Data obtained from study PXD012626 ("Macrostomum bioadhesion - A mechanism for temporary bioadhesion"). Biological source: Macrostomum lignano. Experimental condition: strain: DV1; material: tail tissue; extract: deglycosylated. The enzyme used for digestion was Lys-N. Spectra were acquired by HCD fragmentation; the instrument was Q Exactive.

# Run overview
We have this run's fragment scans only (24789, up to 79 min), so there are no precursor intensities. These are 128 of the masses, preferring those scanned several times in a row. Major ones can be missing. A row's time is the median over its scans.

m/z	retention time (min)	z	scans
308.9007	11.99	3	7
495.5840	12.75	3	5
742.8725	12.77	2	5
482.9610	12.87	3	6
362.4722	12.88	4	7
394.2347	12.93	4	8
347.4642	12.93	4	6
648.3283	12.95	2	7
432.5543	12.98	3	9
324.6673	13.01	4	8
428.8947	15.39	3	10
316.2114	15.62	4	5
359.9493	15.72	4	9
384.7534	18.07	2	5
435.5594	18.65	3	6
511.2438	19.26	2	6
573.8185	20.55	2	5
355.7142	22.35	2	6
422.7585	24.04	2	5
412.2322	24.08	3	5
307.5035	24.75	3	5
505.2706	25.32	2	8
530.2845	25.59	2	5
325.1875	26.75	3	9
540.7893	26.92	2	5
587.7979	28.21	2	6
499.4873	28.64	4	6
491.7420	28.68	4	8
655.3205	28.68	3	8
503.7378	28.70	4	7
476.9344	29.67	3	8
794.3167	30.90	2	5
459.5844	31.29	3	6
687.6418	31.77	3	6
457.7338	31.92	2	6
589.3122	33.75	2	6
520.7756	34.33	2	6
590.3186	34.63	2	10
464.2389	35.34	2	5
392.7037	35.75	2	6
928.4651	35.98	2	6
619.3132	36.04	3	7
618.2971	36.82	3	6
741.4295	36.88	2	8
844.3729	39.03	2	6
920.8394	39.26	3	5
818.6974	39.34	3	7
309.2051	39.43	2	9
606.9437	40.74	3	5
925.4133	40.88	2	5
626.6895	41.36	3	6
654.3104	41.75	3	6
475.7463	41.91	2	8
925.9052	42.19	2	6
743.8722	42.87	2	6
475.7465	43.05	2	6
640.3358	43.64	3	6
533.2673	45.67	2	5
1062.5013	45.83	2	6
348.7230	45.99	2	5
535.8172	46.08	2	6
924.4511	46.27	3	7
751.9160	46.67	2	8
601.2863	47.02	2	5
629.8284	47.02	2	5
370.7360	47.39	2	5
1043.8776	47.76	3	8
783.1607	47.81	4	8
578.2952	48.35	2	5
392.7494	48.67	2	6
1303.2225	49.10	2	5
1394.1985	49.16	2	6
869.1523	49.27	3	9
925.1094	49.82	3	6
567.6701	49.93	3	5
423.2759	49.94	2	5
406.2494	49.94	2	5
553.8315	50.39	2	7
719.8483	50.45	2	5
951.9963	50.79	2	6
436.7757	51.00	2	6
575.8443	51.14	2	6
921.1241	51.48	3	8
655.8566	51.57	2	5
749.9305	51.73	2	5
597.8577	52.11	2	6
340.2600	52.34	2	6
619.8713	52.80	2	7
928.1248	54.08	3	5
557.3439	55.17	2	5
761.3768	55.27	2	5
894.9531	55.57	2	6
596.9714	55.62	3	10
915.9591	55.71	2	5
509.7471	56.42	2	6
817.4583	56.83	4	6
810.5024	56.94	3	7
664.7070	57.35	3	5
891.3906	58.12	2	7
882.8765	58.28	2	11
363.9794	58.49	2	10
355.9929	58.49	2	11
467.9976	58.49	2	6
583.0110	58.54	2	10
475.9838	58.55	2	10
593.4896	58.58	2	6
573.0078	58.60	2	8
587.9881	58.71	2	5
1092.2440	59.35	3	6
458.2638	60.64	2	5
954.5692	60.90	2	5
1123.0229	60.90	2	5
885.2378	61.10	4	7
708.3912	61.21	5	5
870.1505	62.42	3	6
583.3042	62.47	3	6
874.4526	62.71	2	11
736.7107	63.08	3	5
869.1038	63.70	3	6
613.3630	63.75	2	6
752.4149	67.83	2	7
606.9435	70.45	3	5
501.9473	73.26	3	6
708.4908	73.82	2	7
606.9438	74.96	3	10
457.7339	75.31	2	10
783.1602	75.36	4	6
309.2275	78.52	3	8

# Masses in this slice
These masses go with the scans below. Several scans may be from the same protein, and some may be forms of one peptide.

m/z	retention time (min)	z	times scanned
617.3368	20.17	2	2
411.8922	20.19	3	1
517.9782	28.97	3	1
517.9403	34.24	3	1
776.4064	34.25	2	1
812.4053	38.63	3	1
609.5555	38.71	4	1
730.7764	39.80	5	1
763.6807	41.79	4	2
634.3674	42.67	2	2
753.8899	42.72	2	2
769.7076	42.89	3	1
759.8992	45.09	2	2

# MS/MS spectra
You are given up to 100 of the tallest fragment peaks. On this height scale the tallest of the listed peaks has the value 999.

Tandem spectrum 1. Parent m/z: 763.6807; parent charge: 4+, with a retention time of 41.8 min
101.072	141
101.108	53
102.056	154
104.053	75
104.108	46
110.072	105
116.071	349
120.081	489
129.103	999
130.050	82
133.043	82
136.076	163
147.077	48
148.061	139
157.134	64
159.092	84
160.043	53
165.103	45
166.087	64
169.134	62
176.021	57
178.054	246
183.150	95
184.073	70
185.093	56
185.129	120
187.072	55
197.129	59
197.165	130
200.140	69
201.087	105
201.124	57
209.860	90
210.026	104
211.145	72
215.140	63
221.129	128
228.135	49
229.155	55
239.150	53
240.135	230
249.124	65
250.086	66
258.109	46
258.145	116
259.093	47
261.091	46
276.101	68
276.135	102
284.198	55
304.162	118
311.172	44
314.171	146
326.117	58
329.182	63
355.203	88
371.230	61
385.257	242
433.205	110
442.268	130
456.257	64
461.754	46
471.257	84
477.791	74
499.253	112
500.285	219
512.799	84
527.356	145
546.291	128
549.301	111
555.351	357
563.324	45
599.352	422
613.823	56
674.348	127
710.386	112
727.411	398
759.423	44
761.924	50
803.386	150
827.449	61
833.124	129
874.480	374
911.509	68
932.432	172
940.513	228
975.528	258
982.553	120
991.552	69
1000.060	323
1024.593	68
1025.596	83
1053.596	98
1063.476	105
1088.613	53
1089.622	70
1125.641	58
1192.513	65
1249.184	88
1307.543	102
Candidates, best first: {"KEALLPSGSGLPVKRGGSTQLTFQVDRLP": "99%"}
Peaks accounted for: 101.072 (immonium Q) | 101.108 (a1) | 102.056 (immonium E) | 116.071 (y1) | 120.081 (immonium F) | 157.134 (internal-AL-28) | 169.134 (internal-PV-28) | 185.093 (internal-PS) | 185.129 (internal-AL) | 197.129 (internal-PV) | 200.140 (internal-QV-28) | 201.087 (internal-EA) | 211.145 (y2-18) | 215.140 (internal-LT) | 221.129 (internal-TF-28) | 228.135 (internal-QV) | 229.155 (y2) | 240.135 (b2-18) | 249.124 (internal-TF) | 258.145 (b2) | 276.135 (internal-FQ) | 311.172 (b3-18) | 314.171 (internal-EAL) | 329.182 (b3) | 355.203 (y6-18^2+) | 385.257 (y3) | 442.268 (b4) | 461.754 (b10-18^2+) | 499.253 (internal-PSGSGL) | 500.285 (y4) | 527.356 (a5) | 555.351 (b5) | 599.352 (y5) | 710.386 (y6-17) | 727.411 (y6) | 759.423 (parent-17^4+) | 833.124 (y24^3+) | 874.480 (y7) | 940.513 (b10) | 975.528 (y8) | 982.553 (b20^2+) | 991.552 (y18-17^2+) | 1000.060 (y18^2+) | 1025.596 (a11) | 1053.596 (b11) | 1088.613 (y9) | 1089.622 (b22^2+) | 1249.184 (y24^2+)

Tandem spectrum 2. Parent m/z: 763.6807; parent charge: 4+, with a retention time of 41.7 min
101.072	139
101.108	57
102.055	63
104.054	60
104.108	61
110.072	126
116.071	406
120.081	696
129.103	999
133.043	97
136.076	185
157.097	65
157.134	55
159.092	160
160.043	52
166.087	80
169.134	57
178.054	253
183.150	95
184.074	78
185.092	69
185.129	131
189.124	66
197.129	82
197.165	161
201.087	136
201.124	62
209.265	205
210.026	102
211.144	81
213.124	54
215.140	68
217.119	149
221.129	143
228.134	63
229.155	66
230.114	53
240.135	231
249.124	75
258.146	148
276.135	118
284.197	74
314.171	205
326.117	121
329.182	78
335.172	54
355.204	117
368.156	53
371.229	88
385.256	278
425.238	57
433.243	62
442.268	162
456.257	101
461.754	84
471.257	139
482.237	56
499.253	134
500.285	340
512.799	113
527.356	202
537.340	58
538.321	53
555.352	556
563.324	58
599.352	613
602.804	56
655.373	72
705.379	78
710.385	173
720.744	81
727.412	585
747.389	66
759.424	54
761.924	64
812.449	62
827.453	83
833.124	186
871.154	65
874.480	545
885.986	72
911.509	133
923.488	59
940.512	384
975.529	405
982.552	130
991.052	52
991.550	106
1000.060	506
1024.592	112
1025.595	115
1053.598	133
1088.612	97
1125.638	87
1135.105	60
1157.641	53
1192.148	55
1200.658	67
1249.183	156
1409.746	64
Same precursor as scan 1 and at about the same time. Recurring here: scan 1's y5, y6, y7, y8, y9, y18^2+, y24^2+ and y24^3+.
Candidates, best first: {"KEALLPSGSGLPVKRGGSTQLTFQVDRLP": "99%"}
Peaks accounted for: 101.072 (immonium Q) | 101.108 (a1) | 102.055 (immonium E) | 116.071 (y1) | 120.081 (immonium F) | 157.097 (internal-PS-28) | 157.134 (internal-AL-28) | 169.134 (internal-PV-28) | 185.092 (internal-PS) | 185.129 (internal-AL) | 197.129 (internal-PV) | 201.087 (internal-EA) | 211.144 (y2-18) | 213.124 (b4-17^2+) | 215.140 (internal-LT) | 221.129 (internal-TF-28) | 228.134 (internal-QV) | 229.155 (y2) | 230.114 (internal-TQ) | 240.135 (b2-18) | 249.124 (internal-TF) | 258.146 (b2) | 276.135 (internal-FQ) | 314.171 (internal-EAL) | 329.182 (b3) | 355.204 (y6-18^2+) | 385.256 (y3) | 425.238 (b4-17) | 433.243 (b9-18^2+) | 442.268 (b4) | 461.754 (b10-18^2+) | 499.253 (internal-PSGSGL) | 500.285 (y4) | 527.356 (a5) | 537.340 (b5-18) | 538.321 (b5-17) | 555.352 (b5) | 599.352 (y5) | 655.373 (b20^3+) | 710.385 (y6-17) | 727.412 (y6) | 759.424 (parent-17^4+) | 833.124 (y24^3+) | 874.480 (y7) | 923.488 (b10-17) | 940.512 (b10) | 975.529 (y8) | 982.552 (b20^2+) | 991.052 (y18-18^2+) | 991.550 (y18-17^2+) | 1000.060 (y18^2+) | 1025.595 (a11) | 1053.598 (b11) | 1088.612 (y9) | 1192.148 (y23-17^2+) | 1200.658 (y23^2+) | 1249.183 (y24^2+)

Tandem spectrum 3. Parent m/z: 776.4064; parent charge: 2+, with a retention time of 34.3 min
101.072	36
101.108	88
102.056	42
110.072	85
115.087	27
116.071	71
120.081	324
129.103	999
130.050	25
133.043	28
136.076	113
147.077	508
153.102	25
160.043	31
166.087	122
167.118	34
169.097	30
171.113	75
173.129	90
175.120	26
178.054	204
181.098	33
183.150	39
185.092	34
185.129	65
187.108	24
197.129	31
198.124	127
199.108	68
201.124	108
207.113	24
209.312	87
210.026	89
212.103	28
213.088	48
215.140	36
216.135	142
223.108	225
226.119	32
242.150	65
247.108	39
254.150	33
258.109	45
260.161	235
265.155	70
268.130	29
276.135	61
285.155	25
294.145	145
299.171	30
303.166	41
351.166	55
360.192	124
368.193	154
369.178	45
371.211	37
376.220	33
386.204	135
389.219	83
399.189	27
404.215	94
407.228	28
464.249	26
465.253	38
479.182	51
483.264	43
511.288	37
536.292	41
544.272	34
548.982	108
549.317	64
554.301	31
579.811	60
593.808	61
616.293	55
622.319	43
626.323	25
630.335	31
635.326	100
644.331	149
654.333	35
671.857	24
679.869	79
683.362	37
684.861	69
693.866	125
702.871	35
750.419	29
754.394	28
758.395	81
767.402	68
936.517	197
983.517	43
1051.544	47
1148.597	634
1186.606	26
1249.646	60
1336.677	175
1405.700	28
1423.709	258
Candidates, best first: {"KSSTPDSVREVTVF": "99%"}
Peaks accounted for: 101.108 (a1) | 102.056 (immonium E) | 120.081 (immonium F) | 166.087 (y1) | 198.124 (b2-18) | 199.108 (b2-17) | 216.135 (b2) | 265.155 (y2) | 285.155 (b3-18) | 303.166 (b3) | 376.220 (a4) | 386.204 (b4-18) | 399.189 (internal-PDSV) | 404.215 (b4) | 544.272 (b10^2+) | 593.808 (b11^2+) | 616.293 (b6) | 635.326 (b12-18^2+) | 644.331 (b12^2+) | 684.861 (b13-18^2+) | 693.866 (b13^2+) | 750.419 (y6) | 767.402 (parent-18^2+) | 936.517 (y8) | 1051.544 (y9) | 1148.597 (y10) | 1186.606 (b11) | 1249.646 (y11) | 1336.677 (y12) | 1405.700 (y13-18) | 1423.709 (y13)

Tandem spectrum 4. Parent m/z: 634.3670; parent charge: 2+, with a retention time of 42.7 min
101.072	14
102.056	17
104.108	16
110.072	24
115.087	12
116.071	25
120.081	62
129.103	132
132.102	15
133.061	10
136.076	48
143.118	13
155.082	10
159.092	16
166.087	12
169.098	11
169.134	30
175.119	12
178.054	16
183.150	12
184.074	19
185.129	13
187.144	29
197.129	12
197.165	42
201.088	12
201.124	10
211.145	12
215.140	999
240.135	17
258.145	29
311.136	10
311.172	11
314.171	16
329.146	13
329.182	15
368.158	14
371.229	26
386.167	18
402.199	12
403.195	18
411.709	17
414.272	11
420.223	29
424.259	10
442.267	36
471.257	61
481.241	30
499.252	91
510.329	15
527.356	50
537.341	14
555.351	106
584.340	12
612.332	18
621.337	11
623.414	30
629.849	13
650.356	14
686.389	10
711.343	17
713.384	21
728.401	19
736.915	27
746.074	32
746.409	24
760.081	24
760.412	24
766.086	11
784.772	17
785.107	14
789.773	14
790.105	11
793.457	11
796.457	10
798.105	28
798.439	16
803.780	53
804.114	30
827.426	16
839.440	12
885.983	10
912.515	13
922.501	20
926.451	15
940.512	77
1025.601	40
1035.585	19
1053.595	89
Relative to scan 1, the neutral mass is about 1783.97 Da lighter. Recurring here: scan 1's b2, b3, b4, b5, b10 and b11.
Candidates, best first: {"KEALLPSGSGLPV": "99%"}
Peaks accounted for: 102.056 (immonium E) | 183.150 (internal-LP-28) | 185.129 (internal-AL) | 197.129 (y2-18) | 201.088 (internal-EA) | 211.145 (internal-LP) | 215.140 (y2) | 240.135 (b2-18) | 258.145 (b2) | 311.172 (b3-18) | 314.171 (internal-EAL) | 329.146 (internal-PSGS) | 329.182 (b3) | 386.167 (internal-PSGSG) | 414.272 (a4) | 424.259 (b4-18) | 442.267 (b4) | 499.252 (internal-PSGSGL) | 527.356 (a5) | 537.341 (b5-18) | 555.351 (b5) | 713.384 (y8) | 796.457 (b8) | 912.515 (a10) | 922.501 (b10-18) | 940.512 (b10) | 1025.601 (a11) | 1035.585 (b11-18) | 1053.595 (b11)

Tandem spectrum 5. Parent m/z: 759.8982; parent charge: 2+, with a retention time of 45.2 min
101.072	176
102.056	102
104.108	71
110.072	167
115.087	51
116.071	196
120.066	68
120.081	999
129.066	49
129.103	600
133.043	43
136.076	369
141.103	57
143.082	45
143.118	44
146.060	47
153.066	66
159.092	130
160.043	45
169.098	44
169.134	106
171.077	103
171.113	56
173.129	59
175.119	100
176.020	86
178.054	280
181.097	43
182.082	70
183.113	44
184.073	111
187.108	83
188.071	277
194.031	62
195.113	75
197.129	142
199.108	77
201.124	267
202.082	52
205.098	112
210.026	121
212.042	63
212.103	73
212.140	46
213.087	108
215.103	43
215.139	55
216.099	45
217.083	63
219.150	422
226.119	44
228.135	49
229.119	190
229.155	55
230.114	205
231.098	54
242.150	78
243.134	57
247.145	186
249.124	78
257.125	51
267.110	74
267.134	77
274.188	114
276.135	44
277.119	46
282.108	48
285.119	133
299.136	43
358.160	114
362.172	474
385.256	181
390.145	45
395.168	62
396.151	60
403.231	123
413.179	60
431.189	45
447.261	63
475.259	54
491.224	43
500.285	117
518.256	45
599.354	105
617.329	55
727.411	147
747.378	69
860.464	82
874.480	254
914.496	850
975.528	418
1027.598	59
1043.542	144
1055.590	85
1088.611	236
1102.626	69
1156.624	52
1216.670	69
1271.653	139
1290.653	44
Against scan 1, the neutral mass is about 1532.91 Da lighter. Recurring here: that scan's y2, y3, y4, y5, y6, y7, y8 and y9.
Candidates, best first: {"GGSTQLTFQVDRLP": "99%"}
Peaks accounted for: 101.072 (immonium Q) | 116.071 (y1) | 120.081 (immonium F) | 184.073 (b3-18) | 202.082 (b3) | 229.155 (y2) | 285.119 (b4-18) | 385.256 (y3) | 413.179 (b5-18) | 431.189 (b5) | 500.285 (y4) | 599.354 (y5) | 727.411 (y6) | 874.480 (y7) | 975.528 (y8) | 1088.611 (y9) | 1216.670 (y10) | 1290.653 (b12)

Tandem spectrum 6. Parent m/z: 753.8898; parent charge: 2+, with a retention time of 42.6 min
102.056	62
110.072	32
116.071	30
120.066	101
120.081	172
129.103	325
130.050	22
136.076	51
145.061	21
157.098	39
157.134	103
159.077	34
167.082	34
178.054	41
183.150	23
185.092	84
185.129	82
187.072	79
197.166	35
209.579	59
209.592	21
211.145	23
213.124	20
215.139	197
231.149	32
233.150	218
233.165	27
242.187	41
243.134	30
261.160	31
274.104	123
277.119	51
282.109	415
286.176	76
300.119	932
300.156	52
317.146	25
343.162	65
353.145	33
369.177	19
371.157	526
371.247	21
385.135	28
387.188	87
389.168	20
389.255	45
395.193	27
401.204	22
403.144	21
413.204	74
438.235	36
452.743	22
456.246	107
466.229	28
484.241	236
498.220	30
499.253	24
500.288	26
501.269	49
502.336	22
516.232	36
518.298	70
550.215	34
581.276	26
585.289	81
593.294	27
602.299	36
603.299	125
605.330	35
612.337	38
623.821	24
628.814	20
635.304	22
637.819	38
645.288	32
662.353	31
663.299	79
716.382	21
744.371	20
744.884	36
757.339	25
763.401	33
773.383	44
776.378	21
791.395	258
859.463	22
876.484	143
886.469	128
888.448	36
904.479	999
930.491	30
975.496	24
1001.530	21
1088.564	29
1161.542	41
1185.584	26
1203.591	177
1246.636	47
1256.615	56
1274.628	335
Candidates, best first: {"KLFESGELPSDALT": "99%"}
Peaks accounted for: 102.056 (y1-18) | 120.066 (y1) | 120.081 (immonium F) | 145.061 (internal-SG) | 157.098 (internal-PS-28) | 157.134 (internal-AL-28) | 159.077 (internal-GE-28) | 167.082 (internal-PS-18) | 183.150 (internal-LP-28) | 185.092 (internal-PS) | 185.129 (internal-AL) | 187.072 (internal-GE) | 211.145 (internal-LP) | 215.139 (y2-18) | 233.150 (y2) | 233.165 (internal-LF-28) | 242.187 (b2) | 243.134 (internal-EL) | 261.160 (internal-LF) | 274.104 (internal-ESG) | 277.119 (internal-FE) | 282.109 (internal-PSD-18) | 286.176 (y3-18) | 300.119 (internal-PSD) | 300.156 (internal-GEL) | 371.157 (internal-PSDA) | 371.247 (b3-18) | 387.188 (internal-SGEL) | 389.255 (b3) | 401.204 (y4-18) | 403.144 (internal-ESGE) | 413.204 (internal-LPSD) | 452.743 (b8^2+) | 484.241 (internal-PSDAL) | 500.288 (b4-18) | 501.269 (b9^2+) | 518.298 (b4) | 585.289 (y6-18) | 593.294 (b11-18^2+) | 602.299 (b11^2+) | 603.299 (y6) | 605.330 (b5) | 628.814 (b12-18^2+) | 637.819 (b12^2+) | 662.353 (b6) | 716.382 (y7) | 744.884 (parent-18^2+) | 763.401 (a7) | 773.383 (b7-18) | 791.395 (b7) | 876.484 (a8) | 886.469 (b8-18) | 904.479 (b8) | 1001.530 (b9) | 1088.564 (b10) | 1185.584 (b11-18) | 1203.591 (b11) | 1246.636 (a12) | 1256.615 (b12-18) | 1274.628 (b12)

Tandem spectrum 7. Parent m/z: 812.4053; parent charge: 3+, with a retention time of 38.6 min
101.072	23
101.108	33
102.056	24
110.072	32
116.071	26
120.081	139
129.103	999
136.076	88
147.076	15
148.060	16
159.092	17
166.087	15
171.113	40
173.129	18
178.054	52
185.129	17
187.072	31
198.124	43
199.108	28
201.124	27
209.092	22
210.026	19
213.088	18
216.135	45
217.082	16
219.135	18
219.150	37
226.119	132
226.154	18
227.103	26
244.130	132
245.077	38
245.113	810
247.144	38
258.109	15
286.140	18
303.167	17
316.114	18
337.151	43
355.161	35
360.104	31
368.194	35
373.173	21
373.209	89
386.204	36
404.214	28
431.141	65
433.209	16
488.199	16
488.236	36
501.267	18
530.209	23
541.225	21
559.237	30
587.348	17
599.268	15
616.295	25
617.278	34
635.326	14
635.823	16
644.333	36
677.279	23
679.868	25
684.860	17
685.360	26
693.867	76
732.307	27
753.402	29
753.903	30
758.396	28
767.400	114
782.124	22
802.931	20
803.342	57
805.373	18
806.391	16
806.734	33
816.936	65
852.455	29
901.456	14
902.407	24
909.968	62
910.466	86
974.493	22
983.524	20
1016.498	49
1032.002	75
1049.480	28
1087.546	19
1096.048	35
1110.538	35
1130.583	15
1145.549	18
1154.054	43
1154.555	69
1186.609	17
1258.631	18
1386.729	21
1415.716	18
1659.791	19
Compared with scan 3, this peptide measures about 883.40 Da heavier. The peaks in common include that scan's b2, b3, b4, b6, b11, b12^2+ and b13^2+. Moved by the same mass: scan 3's y1 to 1049.480 (y9 here).
Candidates, best first: {"KSSTPDSVREVTVFVADEDKPE": "99%"}
Peaks accounted for: 101.108 (a1) | 102.056 (immonium E) | 120.081 (immonium F) | 148.060 (y1) | 171.113 (internal-VA) | 173.129 (internal-VT-28) | 187.072 (internal-AD) | 198.124 (b2-18) | 199.108 (b2-17) | 201.124 (internal-VT) | 213.088 (internal-PD) | 216.135 (b2) | 217.082 (internal-DE-28) | 219.150 (internal-VF-28) | 226.154 (internal-KP) | 227.103 (y2-18) | 244.130 (internal-DK) | 245.077 (internal-DE) | 245.113 (y2) | 247.144 (internal-VF) | 286.140 (b3-17) | 303.167 (b3) | 316.114 (internal-ADE) | 355.161 (internal-EDK-18) | 360.104 (internal-DED) | 373.173 (internal-EDK) | 373.209 (y3) | 386.204 (b4-18) | 404.214 (b4) | 431.141 (internal-ADED) | 433.209 (internal-FVAD) | 488.199 (internal-DEDK) | 488.236 (y4) | 501.267 (b5) | 599.268 (b6-17) | 616.295 (b6) | 617.278 (y5) | 635.326 (b12-18^2+) | 635.823 (b12-17^2+) | 644.333 (b12^2+) | 684.860 (b13-18^2+) | 685.360 (b13-17^2+) | 693.867 (b13^2+) | 732.307 (y6) | 758.396 (b14-18^2+) | 767.400 (b14^2+) | 803.342 (y7) | 806.734 (parent-17^3+) | 816.936 (b15^2+) | 852.455 (b16^2+) | 901.456 (b17-17^2+) | 902.407 (y8) | 909.968 (b17^2+) | 910.466 (y16^2+) | 974.493 (b18^2+) | 1016.498 (y18^2+) | 1032.002 (b19^2+) | 1049.480 (y9) | 1087.546 (b10) | 1096.048 (b20^2+) | 1110.538 (y20^2+) | 1145.549 (y21-17^2+) | 1154.054 (y21^2+) | 1154.555 (y21^2+ 13C) | 1186.609 (b11) | 1386.729 (b13)

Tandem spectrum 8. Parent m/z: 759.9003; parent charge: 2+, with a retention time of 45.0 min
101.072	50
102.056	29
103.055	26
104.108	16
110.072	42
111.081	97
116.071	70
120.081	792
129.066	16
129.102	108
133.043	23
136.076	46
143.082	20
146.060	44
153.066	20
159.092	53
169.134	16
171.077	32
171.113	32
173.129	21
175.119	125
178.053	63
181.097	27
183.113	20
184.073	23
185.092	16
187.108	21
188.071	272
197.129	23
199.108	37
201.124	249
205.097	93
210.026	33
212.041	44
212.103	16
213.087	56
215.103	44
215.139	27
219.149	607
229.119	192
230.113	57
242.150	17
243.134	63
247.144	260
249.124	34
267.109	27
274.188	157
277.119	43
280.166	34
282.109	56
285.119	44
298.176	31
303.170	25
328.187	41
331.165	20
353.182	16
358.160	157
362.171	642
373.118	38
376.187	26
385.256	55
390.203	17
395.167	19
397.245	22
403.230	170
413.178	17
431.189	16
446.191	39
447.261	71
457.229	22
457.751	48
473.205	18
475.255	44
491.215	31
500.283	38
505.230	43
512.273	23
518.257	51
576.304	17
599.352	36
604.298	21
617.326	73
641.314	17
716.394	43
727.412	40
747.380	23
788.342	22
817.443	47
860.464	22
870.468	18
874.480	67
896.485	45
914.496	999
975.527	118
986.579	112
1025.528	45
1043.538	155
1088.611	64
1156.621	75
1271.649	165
Same precursor as scan 5 and at about the same time. Shared peaks include that scan's y1, y3, y4, y5, y6, y7, y8 and y9.
Candidates, best first: {"GGSTQLTFQVDRLP": "99%"}
Peaks accounted for: 101.072 (immonium Q) | 116.071 (y1) | 120.081 (immonium F) | 184.073 (b3-18) | 285.119 (b4-18) | 385.256 (y3) | 413.178 (b5-18) | 431.189 (b5) | 500.283 (y4) | 599.352 (y5) | 727.412 (y6) | 874.480 (y7) | 975.527 (y8) | 1088.611 (y9)

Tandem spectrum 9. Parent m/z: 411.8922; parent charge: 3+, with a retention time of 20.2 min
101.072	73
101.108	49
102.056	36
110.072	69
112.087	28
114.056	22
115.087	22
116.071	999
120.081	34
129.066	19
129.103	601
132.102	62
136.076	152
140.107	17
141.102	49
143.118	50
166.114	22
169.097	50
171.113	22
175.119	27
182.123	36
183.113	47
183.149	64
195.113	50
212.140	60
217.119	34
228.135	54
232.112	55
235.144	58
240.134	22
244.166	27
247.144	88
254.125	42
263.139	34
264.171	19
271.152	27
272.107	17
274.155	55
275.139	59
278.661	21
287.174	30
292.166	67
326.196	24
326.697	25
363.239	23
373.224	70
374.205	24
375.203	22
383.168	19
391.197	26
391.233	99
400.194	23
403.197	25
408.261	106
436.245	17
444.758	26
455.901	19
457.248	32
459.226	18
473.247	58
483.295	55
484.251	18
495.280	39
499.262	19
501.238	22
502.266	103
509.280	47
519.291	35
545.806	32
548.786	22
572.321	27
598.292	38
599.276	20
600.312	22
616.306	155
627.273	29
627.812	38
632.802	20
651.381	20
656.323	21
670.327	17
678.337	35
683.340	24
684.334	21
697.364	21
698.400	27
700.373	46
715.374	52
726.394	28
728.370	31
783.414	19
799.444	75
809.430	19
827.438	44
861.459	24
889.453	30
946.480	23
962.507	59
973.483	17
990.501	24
Candidates, best first: {"KYVQVNRETP": "99%"}
Peaks accounted for: 101.072 (immonium Q) | 101.108 (a1) | 102.056 (immonium E) | 112.087 (immonium R-17) | 116.071 (y1) | 136.076 (immonium Y) | 217.119 (y2) | 228.135 (internal-VQ) | 235.144 (internal-YV-28) | 263.139 (internal-YV) | 264.171 (a2) | 271.152 (internal-NR) | 274.155 (b2-18) | 275.139 (b2-17) | 292.166 (b2) | 363.239 (a3) | 373.224 (b3-18) | 374.205 (b3-17) | 391.197 (internal-YVQ) | 391.233 (b3) | 400.194 (internal-NRE) | 436.245 (b7-17^2+) | 444.758 (b7^2+) | 484.251 (y4-18) | 499.262 (internal-VNRE) | 502.266 (y4) | 509.280 (b8^2+) | 519.291 (b4) | 598.292 (y5-18) | 599.276 (y5-17) | 616.306 (y5) | 697.364 (y6-18) | 715.374 (y6)

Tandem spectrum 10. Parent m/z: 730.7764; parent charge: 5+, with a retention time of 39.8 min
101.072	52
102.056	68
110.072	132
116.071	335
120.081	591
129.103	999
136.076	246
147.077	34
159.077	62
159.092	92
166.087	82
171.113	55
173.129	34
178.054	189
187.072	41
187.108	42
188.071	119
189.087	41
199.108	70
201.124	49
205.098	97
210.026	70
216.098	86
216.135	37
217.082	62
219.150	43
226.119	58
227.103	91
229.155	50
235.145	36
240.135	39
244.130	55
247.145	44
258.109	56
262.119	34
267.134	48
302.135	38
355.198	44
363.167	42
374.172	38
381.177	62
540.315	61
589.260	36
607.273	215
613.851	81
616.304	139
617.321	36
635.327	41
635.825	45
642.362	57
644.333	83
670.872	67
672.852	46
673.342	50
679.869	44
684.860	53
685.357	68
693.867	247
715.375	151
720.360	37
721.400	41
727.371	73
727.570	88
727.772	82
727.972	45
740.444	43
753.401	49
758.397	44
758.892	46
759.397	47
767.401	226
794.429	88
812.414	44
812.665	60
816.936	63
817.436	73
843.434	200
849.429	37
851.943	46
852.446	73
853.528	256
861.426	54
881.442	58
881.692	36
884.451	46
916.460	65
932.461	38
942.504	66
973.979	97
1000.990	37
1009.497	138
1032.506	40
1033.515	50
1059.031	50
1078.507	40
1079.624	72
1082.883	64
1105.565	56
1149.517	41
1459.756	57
Compared with scan 7, this peptide measures about 1214.65 Da heavier. Recurring here: that scan's b2, b12^2+, b13^2+, b14^2+, b15^2+ and b16^2+. Moved by the same mass: scan 7's y2 to 1459.756 (y12 here).
Candidates, best first: {"KSSTPDSVREVTVFVADEDKPEKYVQVNRETP": "99%"}
Peaks accounted for: 101.072 (immonium Q) | 102.056 (immonium E) | 116.071 (y1) | 120.081 (immonium F) | 136.076 (immonium Y) | 159.077 (internal-AD-28) | 171.113 (internal-VA) | 173.129 (internal-VT-28) | 187.072 (internal-AD) | 187.108 (internal-SV) | 189.087 (internal-ST) | 199.108 (b2-17) | 201.124 (internal-VT) | 216.135 (b2) | 219.150 (internal-VF-28) | 227.103 (internal-PE) | 244.130 (internal-DK) | 247.145 (internal-VF) | 302.135 (internal-DSV) | 355.198 (internal-KPE) | 635.327 (b12-18^2+) | 635.825 (b12-17^2+) | 644.333 (b12^2+) | 672.852 (y11-18^2+) | 684.860 (b13-18^2+) | 685.357 (b13-17^2+) | 693.867 (b13^2+) | 715.375 (y6) | 727.371 (parent-17^5+) | 727.570 (parent-17^5+ 13C) | 727.772 (parent-17^5+ 13C2) | 727.972 (parent-17^5+ 13C3) | 758.397 (b14-18^2+) | 758.892 (b14-17^2+) | 759.397 (b14-17^2+ 13C) | 767.401 (b14^2+) | 794.429 (y13^2+) | 816.936 (b15^2+) | 817.436 (b15^2+ 13C) | 843.434 (y7) | 851.943 (y14^2+) | 852.446 (b16^2+) | 916.460 (y15^2+) | 942.504 (y8) | 973.979 (y16^2+) | 1000.990 (y17-17^2+) | 1009.497 (y17^2+) | 1059.031 (y18^2+) | 1082.883 (y28^3+) | 1105.565 (y9) | 1459.756 (y12)

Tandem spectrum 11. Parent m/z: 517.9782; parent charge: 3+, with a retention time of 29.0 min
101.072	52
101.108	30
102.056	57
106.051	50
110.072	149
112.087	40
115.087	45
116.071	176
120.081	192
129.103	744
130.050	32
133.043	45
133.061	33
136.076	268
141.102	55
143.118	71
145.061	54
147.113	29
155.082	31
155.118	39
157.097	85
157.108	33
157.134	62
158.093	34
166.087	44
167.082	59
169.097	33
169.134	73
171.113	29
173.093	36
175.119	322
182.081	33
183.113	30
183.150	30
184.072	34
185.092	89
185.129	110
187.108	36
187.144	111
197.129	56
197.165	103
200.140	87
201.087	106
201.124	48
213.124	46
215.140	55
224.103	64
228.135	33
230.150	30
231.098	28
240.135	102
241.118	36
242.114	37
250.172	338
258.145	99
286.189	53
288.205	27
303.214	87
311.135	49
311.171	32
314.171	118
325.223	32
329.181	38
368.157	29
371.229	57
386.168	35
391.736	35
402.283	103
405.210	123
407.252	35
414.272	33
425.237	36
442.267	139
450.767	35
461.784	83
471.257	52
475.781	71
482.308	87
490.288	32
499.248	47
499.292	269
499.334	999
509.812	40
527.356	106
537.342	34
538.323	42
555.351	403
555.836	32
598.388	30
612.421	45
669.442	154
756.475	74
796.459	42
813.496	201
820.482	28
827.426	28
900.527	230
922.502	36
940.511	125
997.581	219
Against scan 4, the neutral mass is about 284.19 Da heavier. Recurring here: scan 4's b2, b3, b4, b5, b8 and b10. Shifted by that mass: scan 4's y2 to 499.334 (y4 here), y8 to 997.581 (y10 here).
Candidates, best first: {"KEALLPSGSGLPVKR": "99%"}
Peaks accounted for: 101.108 (a1) | 102.056 (immonium E) | 112.087 (immonium R-17) | 143.118 (internal-GL-28) | 145.061 (internal-SG) | 157.097 (internal-PS-28) | 157.108 (y1-18) | 157.134 (internal-AL-28) | 158.093 (y1-17) | 167.082 (internal-PS-18) | 169.134 (internal-PV-28) | 171.113 (internal-GL) | 173.093 (internal-EA-28) | 175.119 (y1) | 185.092 (internal-PS) | 185.129 (internal-AL) | 197.129 (internal-PV) | 201.087 (internal-EA) | 213.124 (b4-17^2+) | 224.103 (internal-PSG-18) | 230.150 (a2) | 240.135 (b2-18) | 241.118 (b2-17) | 242.114 (internal-PSG) | 250.172 (y4^2+) | 258.145 (b2) | 286.189 (y2-17) | 303.214 (y2) | 311.171 (b3-18) | 314.171 (internal-EAL) | 325.223 (internal-PVK) | 329.181 (b3) | 386.168 (internal-PSGSG) | 402.283 (y3) | 407.252 (y8^2+) | 414.272 (a4) | 425.237 (b4-17) | 442.267 (b4) | 450.767 (y9^2+) | 482.308 (y4-17) | 490.288 (y10-18^2+) | 499.248 (internal-PSGSGL) | 499.292 (y10^2+) | 499.334 (y4) | 527.356 (a5) | 537.342 (b5-18) | 538.323 (b5-17) | 555.351 (b5) | 555.836 (y11^2+) | 612.421 (y5) | 669.442 (y6) | 756.475 (y7) | 796.459 (b8) | 813.496 (y8) | 900.527 (y9) | 922.502 (b10-18) | 940.511 (b10) | 997.581 (y10)

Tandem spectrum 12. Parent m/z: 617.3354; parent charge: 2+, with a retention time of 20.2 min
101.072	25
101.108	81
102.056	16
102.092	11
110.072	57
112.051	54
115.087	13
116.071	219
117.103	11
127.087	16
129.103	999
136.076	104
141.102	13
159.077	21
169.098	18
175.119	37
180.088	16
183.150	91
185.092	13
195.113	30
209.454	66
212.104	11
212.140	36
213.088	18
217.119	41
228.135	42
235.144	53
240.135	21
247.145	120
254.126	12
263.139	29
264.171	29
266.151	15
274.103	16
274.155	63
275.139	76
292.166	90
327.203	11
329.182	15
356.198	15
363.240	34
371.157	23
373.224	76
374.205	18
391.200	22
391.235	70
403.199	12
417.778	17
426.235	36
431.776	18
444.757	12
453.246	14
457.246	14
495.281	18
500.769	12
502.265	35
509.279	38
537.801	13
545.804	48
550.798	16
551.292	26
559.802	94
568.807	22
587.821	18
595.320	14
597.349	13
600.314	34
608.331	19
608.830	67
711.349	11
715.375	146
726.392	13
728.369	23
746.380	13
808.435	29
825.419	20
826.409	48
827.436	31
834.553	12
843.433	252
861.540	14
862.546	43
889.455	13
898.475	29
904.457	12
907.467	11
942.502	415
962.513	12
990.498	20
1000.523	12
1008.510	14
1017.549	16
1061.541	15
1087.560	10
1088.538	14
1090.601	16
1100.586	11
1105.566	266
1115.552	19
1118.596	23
Same neutral mass as scan 9, in a different charge state and at about the same time. Shared peaks include that scan's b2, b3, b7^2+, b8^2+, y1, y2, y4 and y6.
Candidates, best first: {"KYVQVNRETP": "99%"}
Peaks accounted for: 101.072 (immonium Q) | 101.108 (a1) | 102.056 (immonium E) | 116.071 (y1) | 136.076 (immonium Y) | 217.119 (y2) | 228.135 (internal-VQ) | 235.144 (internal-YV-28) | 263.139 (internal-YV) | 264.171 (a2) | 274.155 (b2-18) | 275.139 (b2-17) | 292.166 (b2) | 327.203 (internal-VQV) | 363.240 (a3) | 373.224 (b3-18) | 374.205 (b3-17) | 391.200 (internal-YVQ) | 391.235 (b3) | 444.757 (b7^2+) | 500.769 (b8-17^2+) | 502.265 (y4) | 509.279 (b8^2+) | 550.798 (b9-18^2+) | 551.292 (b9-17^2+) | 559.802 (b9^2+) | 608.331 (parent-18^2+) | 715.375 (y6) | 825.419 (y7-18) | 826.409 (y7-17) | 843.433 (y7) | 942.502 (y8) | 1000.523 (b8-17) | 1017.549 (b8) | 1087.560 (y9-18) | 1088.538 (y9-17) | 1090.601 (a9) | 1100.586 (b9-18) | 1105.566 (y9) | 1118.596 (b9)

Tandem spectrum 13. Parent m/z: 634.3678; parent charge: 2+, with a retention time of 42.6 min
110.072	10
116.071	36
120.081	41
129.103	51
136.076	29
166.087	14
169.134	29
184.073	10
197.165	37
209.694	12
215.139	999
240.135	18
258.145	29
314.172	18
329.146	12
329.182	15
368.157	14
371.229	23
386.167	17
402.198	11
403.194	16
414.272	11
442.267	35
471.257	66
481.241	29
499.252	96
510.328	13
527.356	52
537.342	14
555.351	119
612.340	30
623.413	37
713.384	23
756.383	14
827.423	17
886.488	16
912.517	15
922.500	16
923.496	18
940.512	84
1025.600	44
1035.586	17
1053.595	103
Same precursor as scan 4 and at about the same time. Shared peaks include scan 4's b2, b3, b4, b5, b10, b11, y2 and y8.
Candidates, best first: {"KEALLPSGSGLPV": "99%"}
Peaks accounted for: 215.139 (y2) | 240.135 (b2-18) | 258.145 (b2) | 314.172 (internal-EAL) | 329.146 (internal-PSGS) | 329.182 (b3) | 386.167 (internal-PSGSG) | 414.272 (a4) | 442.267 (b4) | 499.252 (internal-PSGSGL) | 527.356 (a5) | 537.342 (b5-18) | 555.351 (b5) | 713.384 (y8) | 912.517 (a10) | 922.500 (b10-18) | 923.496 (b10-18 13C) | 940.512 (b10) | 1025.600 (a11) | 1035.586 (b11-18) | 1053.595 (b11)

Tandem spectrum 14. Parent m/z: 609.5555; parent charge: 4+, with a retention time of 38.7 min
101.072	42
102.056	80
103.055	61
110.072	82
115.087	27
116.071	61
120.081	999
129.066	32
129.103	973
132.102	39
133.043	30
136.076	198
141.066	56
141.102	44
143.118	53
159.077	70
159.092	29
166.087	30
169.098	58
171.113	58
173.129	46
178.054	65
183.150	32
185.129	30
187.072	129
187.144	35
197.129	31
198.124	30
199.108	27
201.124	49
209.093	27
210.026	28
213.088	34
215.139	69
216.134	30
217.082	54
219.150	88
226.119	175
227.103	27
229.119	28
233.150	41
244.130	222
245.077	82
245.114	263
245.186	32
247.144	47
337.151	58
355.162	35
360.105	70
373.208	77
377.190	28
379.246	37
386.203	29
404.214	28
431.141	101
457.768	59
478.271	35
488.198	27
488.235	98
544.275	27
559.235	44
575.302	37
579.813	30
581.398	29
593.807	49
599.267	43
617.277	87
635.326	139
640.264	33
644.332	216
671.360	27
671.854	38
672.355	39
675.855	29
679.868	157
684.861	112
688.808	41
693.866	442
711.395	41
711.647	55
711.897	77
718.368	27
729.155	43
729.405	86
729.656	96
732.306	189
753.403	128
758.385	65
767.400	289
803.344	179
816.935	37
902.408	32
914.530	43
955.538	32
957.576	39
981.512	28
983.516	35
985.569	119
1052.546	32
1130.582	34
The same neutral mass as scan 7, at another charge and at about the same time. Shared peaks include scan 7's b15^2+, y2, y3, y4, y5, y6, y7 and y8.
Candidates, best first: {"KSSTPDSVREVTVFVADEDKPE": "99%"}
Peaks accounted for: 102.056 (immonium E) | 120.081 (immonium F) | 143.118 (internal-VA-28) | 159.077 (internal-AD-28) | 171.113 (internal-VA) | 173.129 (internal-VT-28) | 187.072 (internal-AD) | 198.124 (b2-18) | 199.108 (b2-17) | 201.124 (internal-VT) | 213.088 (internal-PD) | 216.134 (b2) | 217.082 (internal-DE-28) | 219.150 (internal-VF-28) | 227.103 (y2-18) | 229.119 (internal-EV) | 244.130 (internal-DK) | 245.077 (internal-DE) | 245.114 (y2) | 247.144 (internal-VF) | 360.105 (internal-DED) | 373.208 (y3) | 386.203 (b4-18) | 404.214 (b4) | 431.141 (internal-ADED) | 488.198 (internal-DEDK) | 488.235 (y4) | 544.275 (b10^2+) | 593.807 (b11^2+) | 599.267 (b6-17) | 617.277 (y5) | 635.326 (b12-18^2+) | 644.332 (b12^2+) | 684.861 (b13-18^2+) | 693.866 (b13^2+) | 732.306 (y6) | 767.400 (b14^2+) | 803.344 (y7) | 816.935 (b15^2+) | 902.408 (y8)

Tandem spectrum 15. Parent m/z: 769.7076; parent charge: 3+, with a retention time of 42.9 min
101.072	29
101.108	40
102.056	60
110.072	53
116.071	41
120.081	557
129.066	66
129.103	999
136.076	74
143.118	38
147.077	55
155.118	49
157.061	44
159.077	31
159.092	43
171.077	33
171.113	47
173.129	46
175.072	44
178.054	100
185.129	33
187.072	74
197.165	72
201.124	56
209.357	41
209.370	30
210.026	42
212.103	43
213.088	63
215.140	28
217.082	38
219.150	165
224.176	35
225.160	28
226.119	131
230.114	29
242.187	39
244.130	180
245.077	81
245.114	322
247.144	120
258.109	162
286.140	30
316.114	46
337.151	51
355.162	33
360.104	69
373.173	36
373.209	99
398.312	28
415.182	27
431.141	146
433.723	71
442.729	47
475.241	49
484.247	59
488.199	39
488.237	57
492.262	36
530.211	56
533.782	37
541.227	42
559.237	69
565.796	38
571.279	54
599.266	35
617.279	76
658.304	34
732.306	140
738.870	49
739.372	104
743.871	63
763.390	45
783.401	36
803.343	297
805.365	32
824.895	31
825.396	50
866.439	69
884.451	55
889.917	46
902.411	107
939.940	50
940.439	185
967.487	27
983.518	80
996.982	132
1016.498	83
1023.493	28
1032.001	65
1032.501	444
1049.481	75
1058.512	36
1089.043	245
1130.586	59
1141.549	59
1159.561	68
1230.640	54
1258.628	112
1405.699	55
Against scan 14, the neutral mass is about 128.09 Da lighter. Recurring here: that scan's y2, y3, y4, y5, y6, y7 and y8.
Candidates, best first: {"SSTPDSVREVTVFVADEDKPE": "99%"}
Peaks accounted for: 101.108 (immonium K) | 102.056 (immonium E) | 120.081 (immonium F) | 147.077 (a2) | 157.061 (b2-18) | 175.072 (b2) | 245.114 (y2) | 258.109 (b3-18) | 286.140 (internal-STP) | 316.114 (internal-ADE) | 355.162 (b4-18) | 360.104 (internal-DED) | 373.173 (b4) | 373.209 (y3) | 415.182 (internal-VADE) | 431.141 (internal-ADED) | 488.199 (b5) | 488.237 (y4) | 571.279 (b11-18^2+) | 599.266 (y5-18) | 617.279 (y5) | 732.306 (y6) | 803.343 (y7) | 902.411 (y8) | 1016.498 (y18^2+) | 1023.493 (b19-17^2+) | 1032.001 (b19^2+) | 1049.481 (y9) | 1058.512 (b10) | 1141.549 (b11-18) | 1159.561 (b11) | 1230.640 (a12) | 1258.628 (b12) | 1405.699 (b13)

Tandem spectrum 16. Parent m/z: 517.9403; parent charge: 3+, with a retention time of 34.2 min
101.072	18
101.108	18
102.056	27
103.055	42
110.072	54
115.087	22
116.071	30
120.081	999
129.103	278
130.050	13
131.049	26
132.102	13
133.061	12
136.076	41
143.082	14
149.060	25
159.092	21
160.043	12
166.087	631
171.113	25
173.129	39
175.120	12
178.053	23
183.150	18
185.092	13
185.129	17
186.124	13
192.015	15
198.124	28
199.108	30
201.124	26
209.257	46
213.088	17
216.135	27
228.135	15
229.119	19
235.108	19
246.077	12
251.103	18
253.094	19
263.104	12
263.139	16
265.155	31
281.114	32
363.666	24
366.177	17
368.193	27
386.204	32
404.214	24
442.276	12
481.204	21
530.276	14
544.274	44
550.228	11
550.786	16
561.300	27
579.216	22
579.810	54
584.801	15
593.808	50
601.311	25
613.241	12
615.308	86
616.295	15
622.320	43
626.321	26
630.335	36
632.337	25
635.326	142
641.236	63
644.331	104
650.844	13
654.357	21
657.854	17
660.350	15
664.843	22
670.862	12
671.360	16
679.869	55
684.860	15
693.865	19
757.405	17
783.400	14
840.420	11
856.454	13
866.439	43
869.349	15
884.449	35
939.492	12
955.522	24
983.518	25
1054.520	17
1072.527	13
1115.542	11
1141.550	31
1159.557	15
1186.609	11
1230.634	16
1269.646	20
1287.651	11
Same neutral mass as scan 3, in a different charge state and at about the same time. Recurring here: that scan's b6, b10^2+, b11, b11^2+, b12^2+, b13^2+, y1 and y2.
Candidates, best first: {"KSSTPDSVREVTVF": "99%"}
Peaks accounted for: 101.108 (a1) | 102.056 (immonium E) | 120.081 (immonium F) | 143.082 (b3-18^2+) | 166.087 (y1) | 173.129 (internal-VT-28) | 185.092 (internal-PD-28) | 198.124 (b2-18) | 199.108 (b2-17) | 201.124 (internal-VT) | 213.088 (internal-PD) | 216.135 (b2) | 229.119 (internal-EV) | 265.155 (y2) | 386.204 (b4-18) | 404.214 (b4) | 544.274 (b10^2+) | 584.801 (b11-18^2+) | 593.808 (b11^2+) | 616.295 (b6) | 635.326 (b12-18^2+) | 644.331 (b12^2+) | 684.860 (b13-18^2+) | 693.865 (b13^2+) | 1186.609 (b11) | 1269.646 (b12-18) | 1287.651 (b12)

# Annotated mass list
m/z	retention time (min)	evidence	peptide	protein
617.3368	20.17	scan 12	KYVQVNRETP	Adhesion protein 2 (A0A411ACY6)
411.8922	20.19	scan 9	KYVQVNRETP	Adhesion protein 2 (A0A411ACY6)
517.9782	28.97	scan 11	KEALLPSGSGLPVKR	Adhesion protein 2 (A0A411ACY6)
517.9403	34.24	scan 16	KSSTPDSVREVTVF	Adhesion protein 2 (A0A411ACY6)
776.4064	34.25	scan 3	KSSTPDSVREVTVF	Adhesion protein 2 (A0A411ACY6)
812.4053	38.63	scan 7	KSSTPDSVREVTVFVADEDKPE	Adhesion protein 2 (A0A411ACY6)
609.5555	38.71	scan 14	KSSTPDSVREVTVFVADEDKPE	Adhesion protein 2 (A0A411ACY6)
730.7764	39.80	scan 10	KSSTPDSVREVTVFVADEDKPEKYVQVNRETP	Adhesion protein 2 (A0A411ACY6)
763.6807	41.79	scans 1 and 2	KEALLPSGSGLPVKRGGSTQLTFQVDRLP	Adhesion protein 2 (A0A411ACY6)
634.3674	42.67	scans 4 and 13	KEALLPSGSGLPV	Adhesion protein 2 (A0A411ACY6)
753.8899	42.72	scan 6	KLFESGELPSDALT	Adhesion protein 2 (A0A411ACY6)
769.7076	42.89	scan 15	SSTPDSVREVTVFVADEDKPE	Adhesion protein 2 (A0A411ACY6)
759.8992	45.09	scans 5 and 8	GGSTQLTFQVDRLP	Adhesion protein 2 (A0A411ACY6)

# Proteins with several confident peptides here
- Scans 1, 2, 3, 4, 5, 6, 7, 8, 9, 10, 11, 12, 13, 14, 15 and 16: 10 peptides of Adhesion protein 2 (A0A411ACY6). These scans cover residues 7341-7354, 7371-7399 and 7410-7441 of its 14794 residues.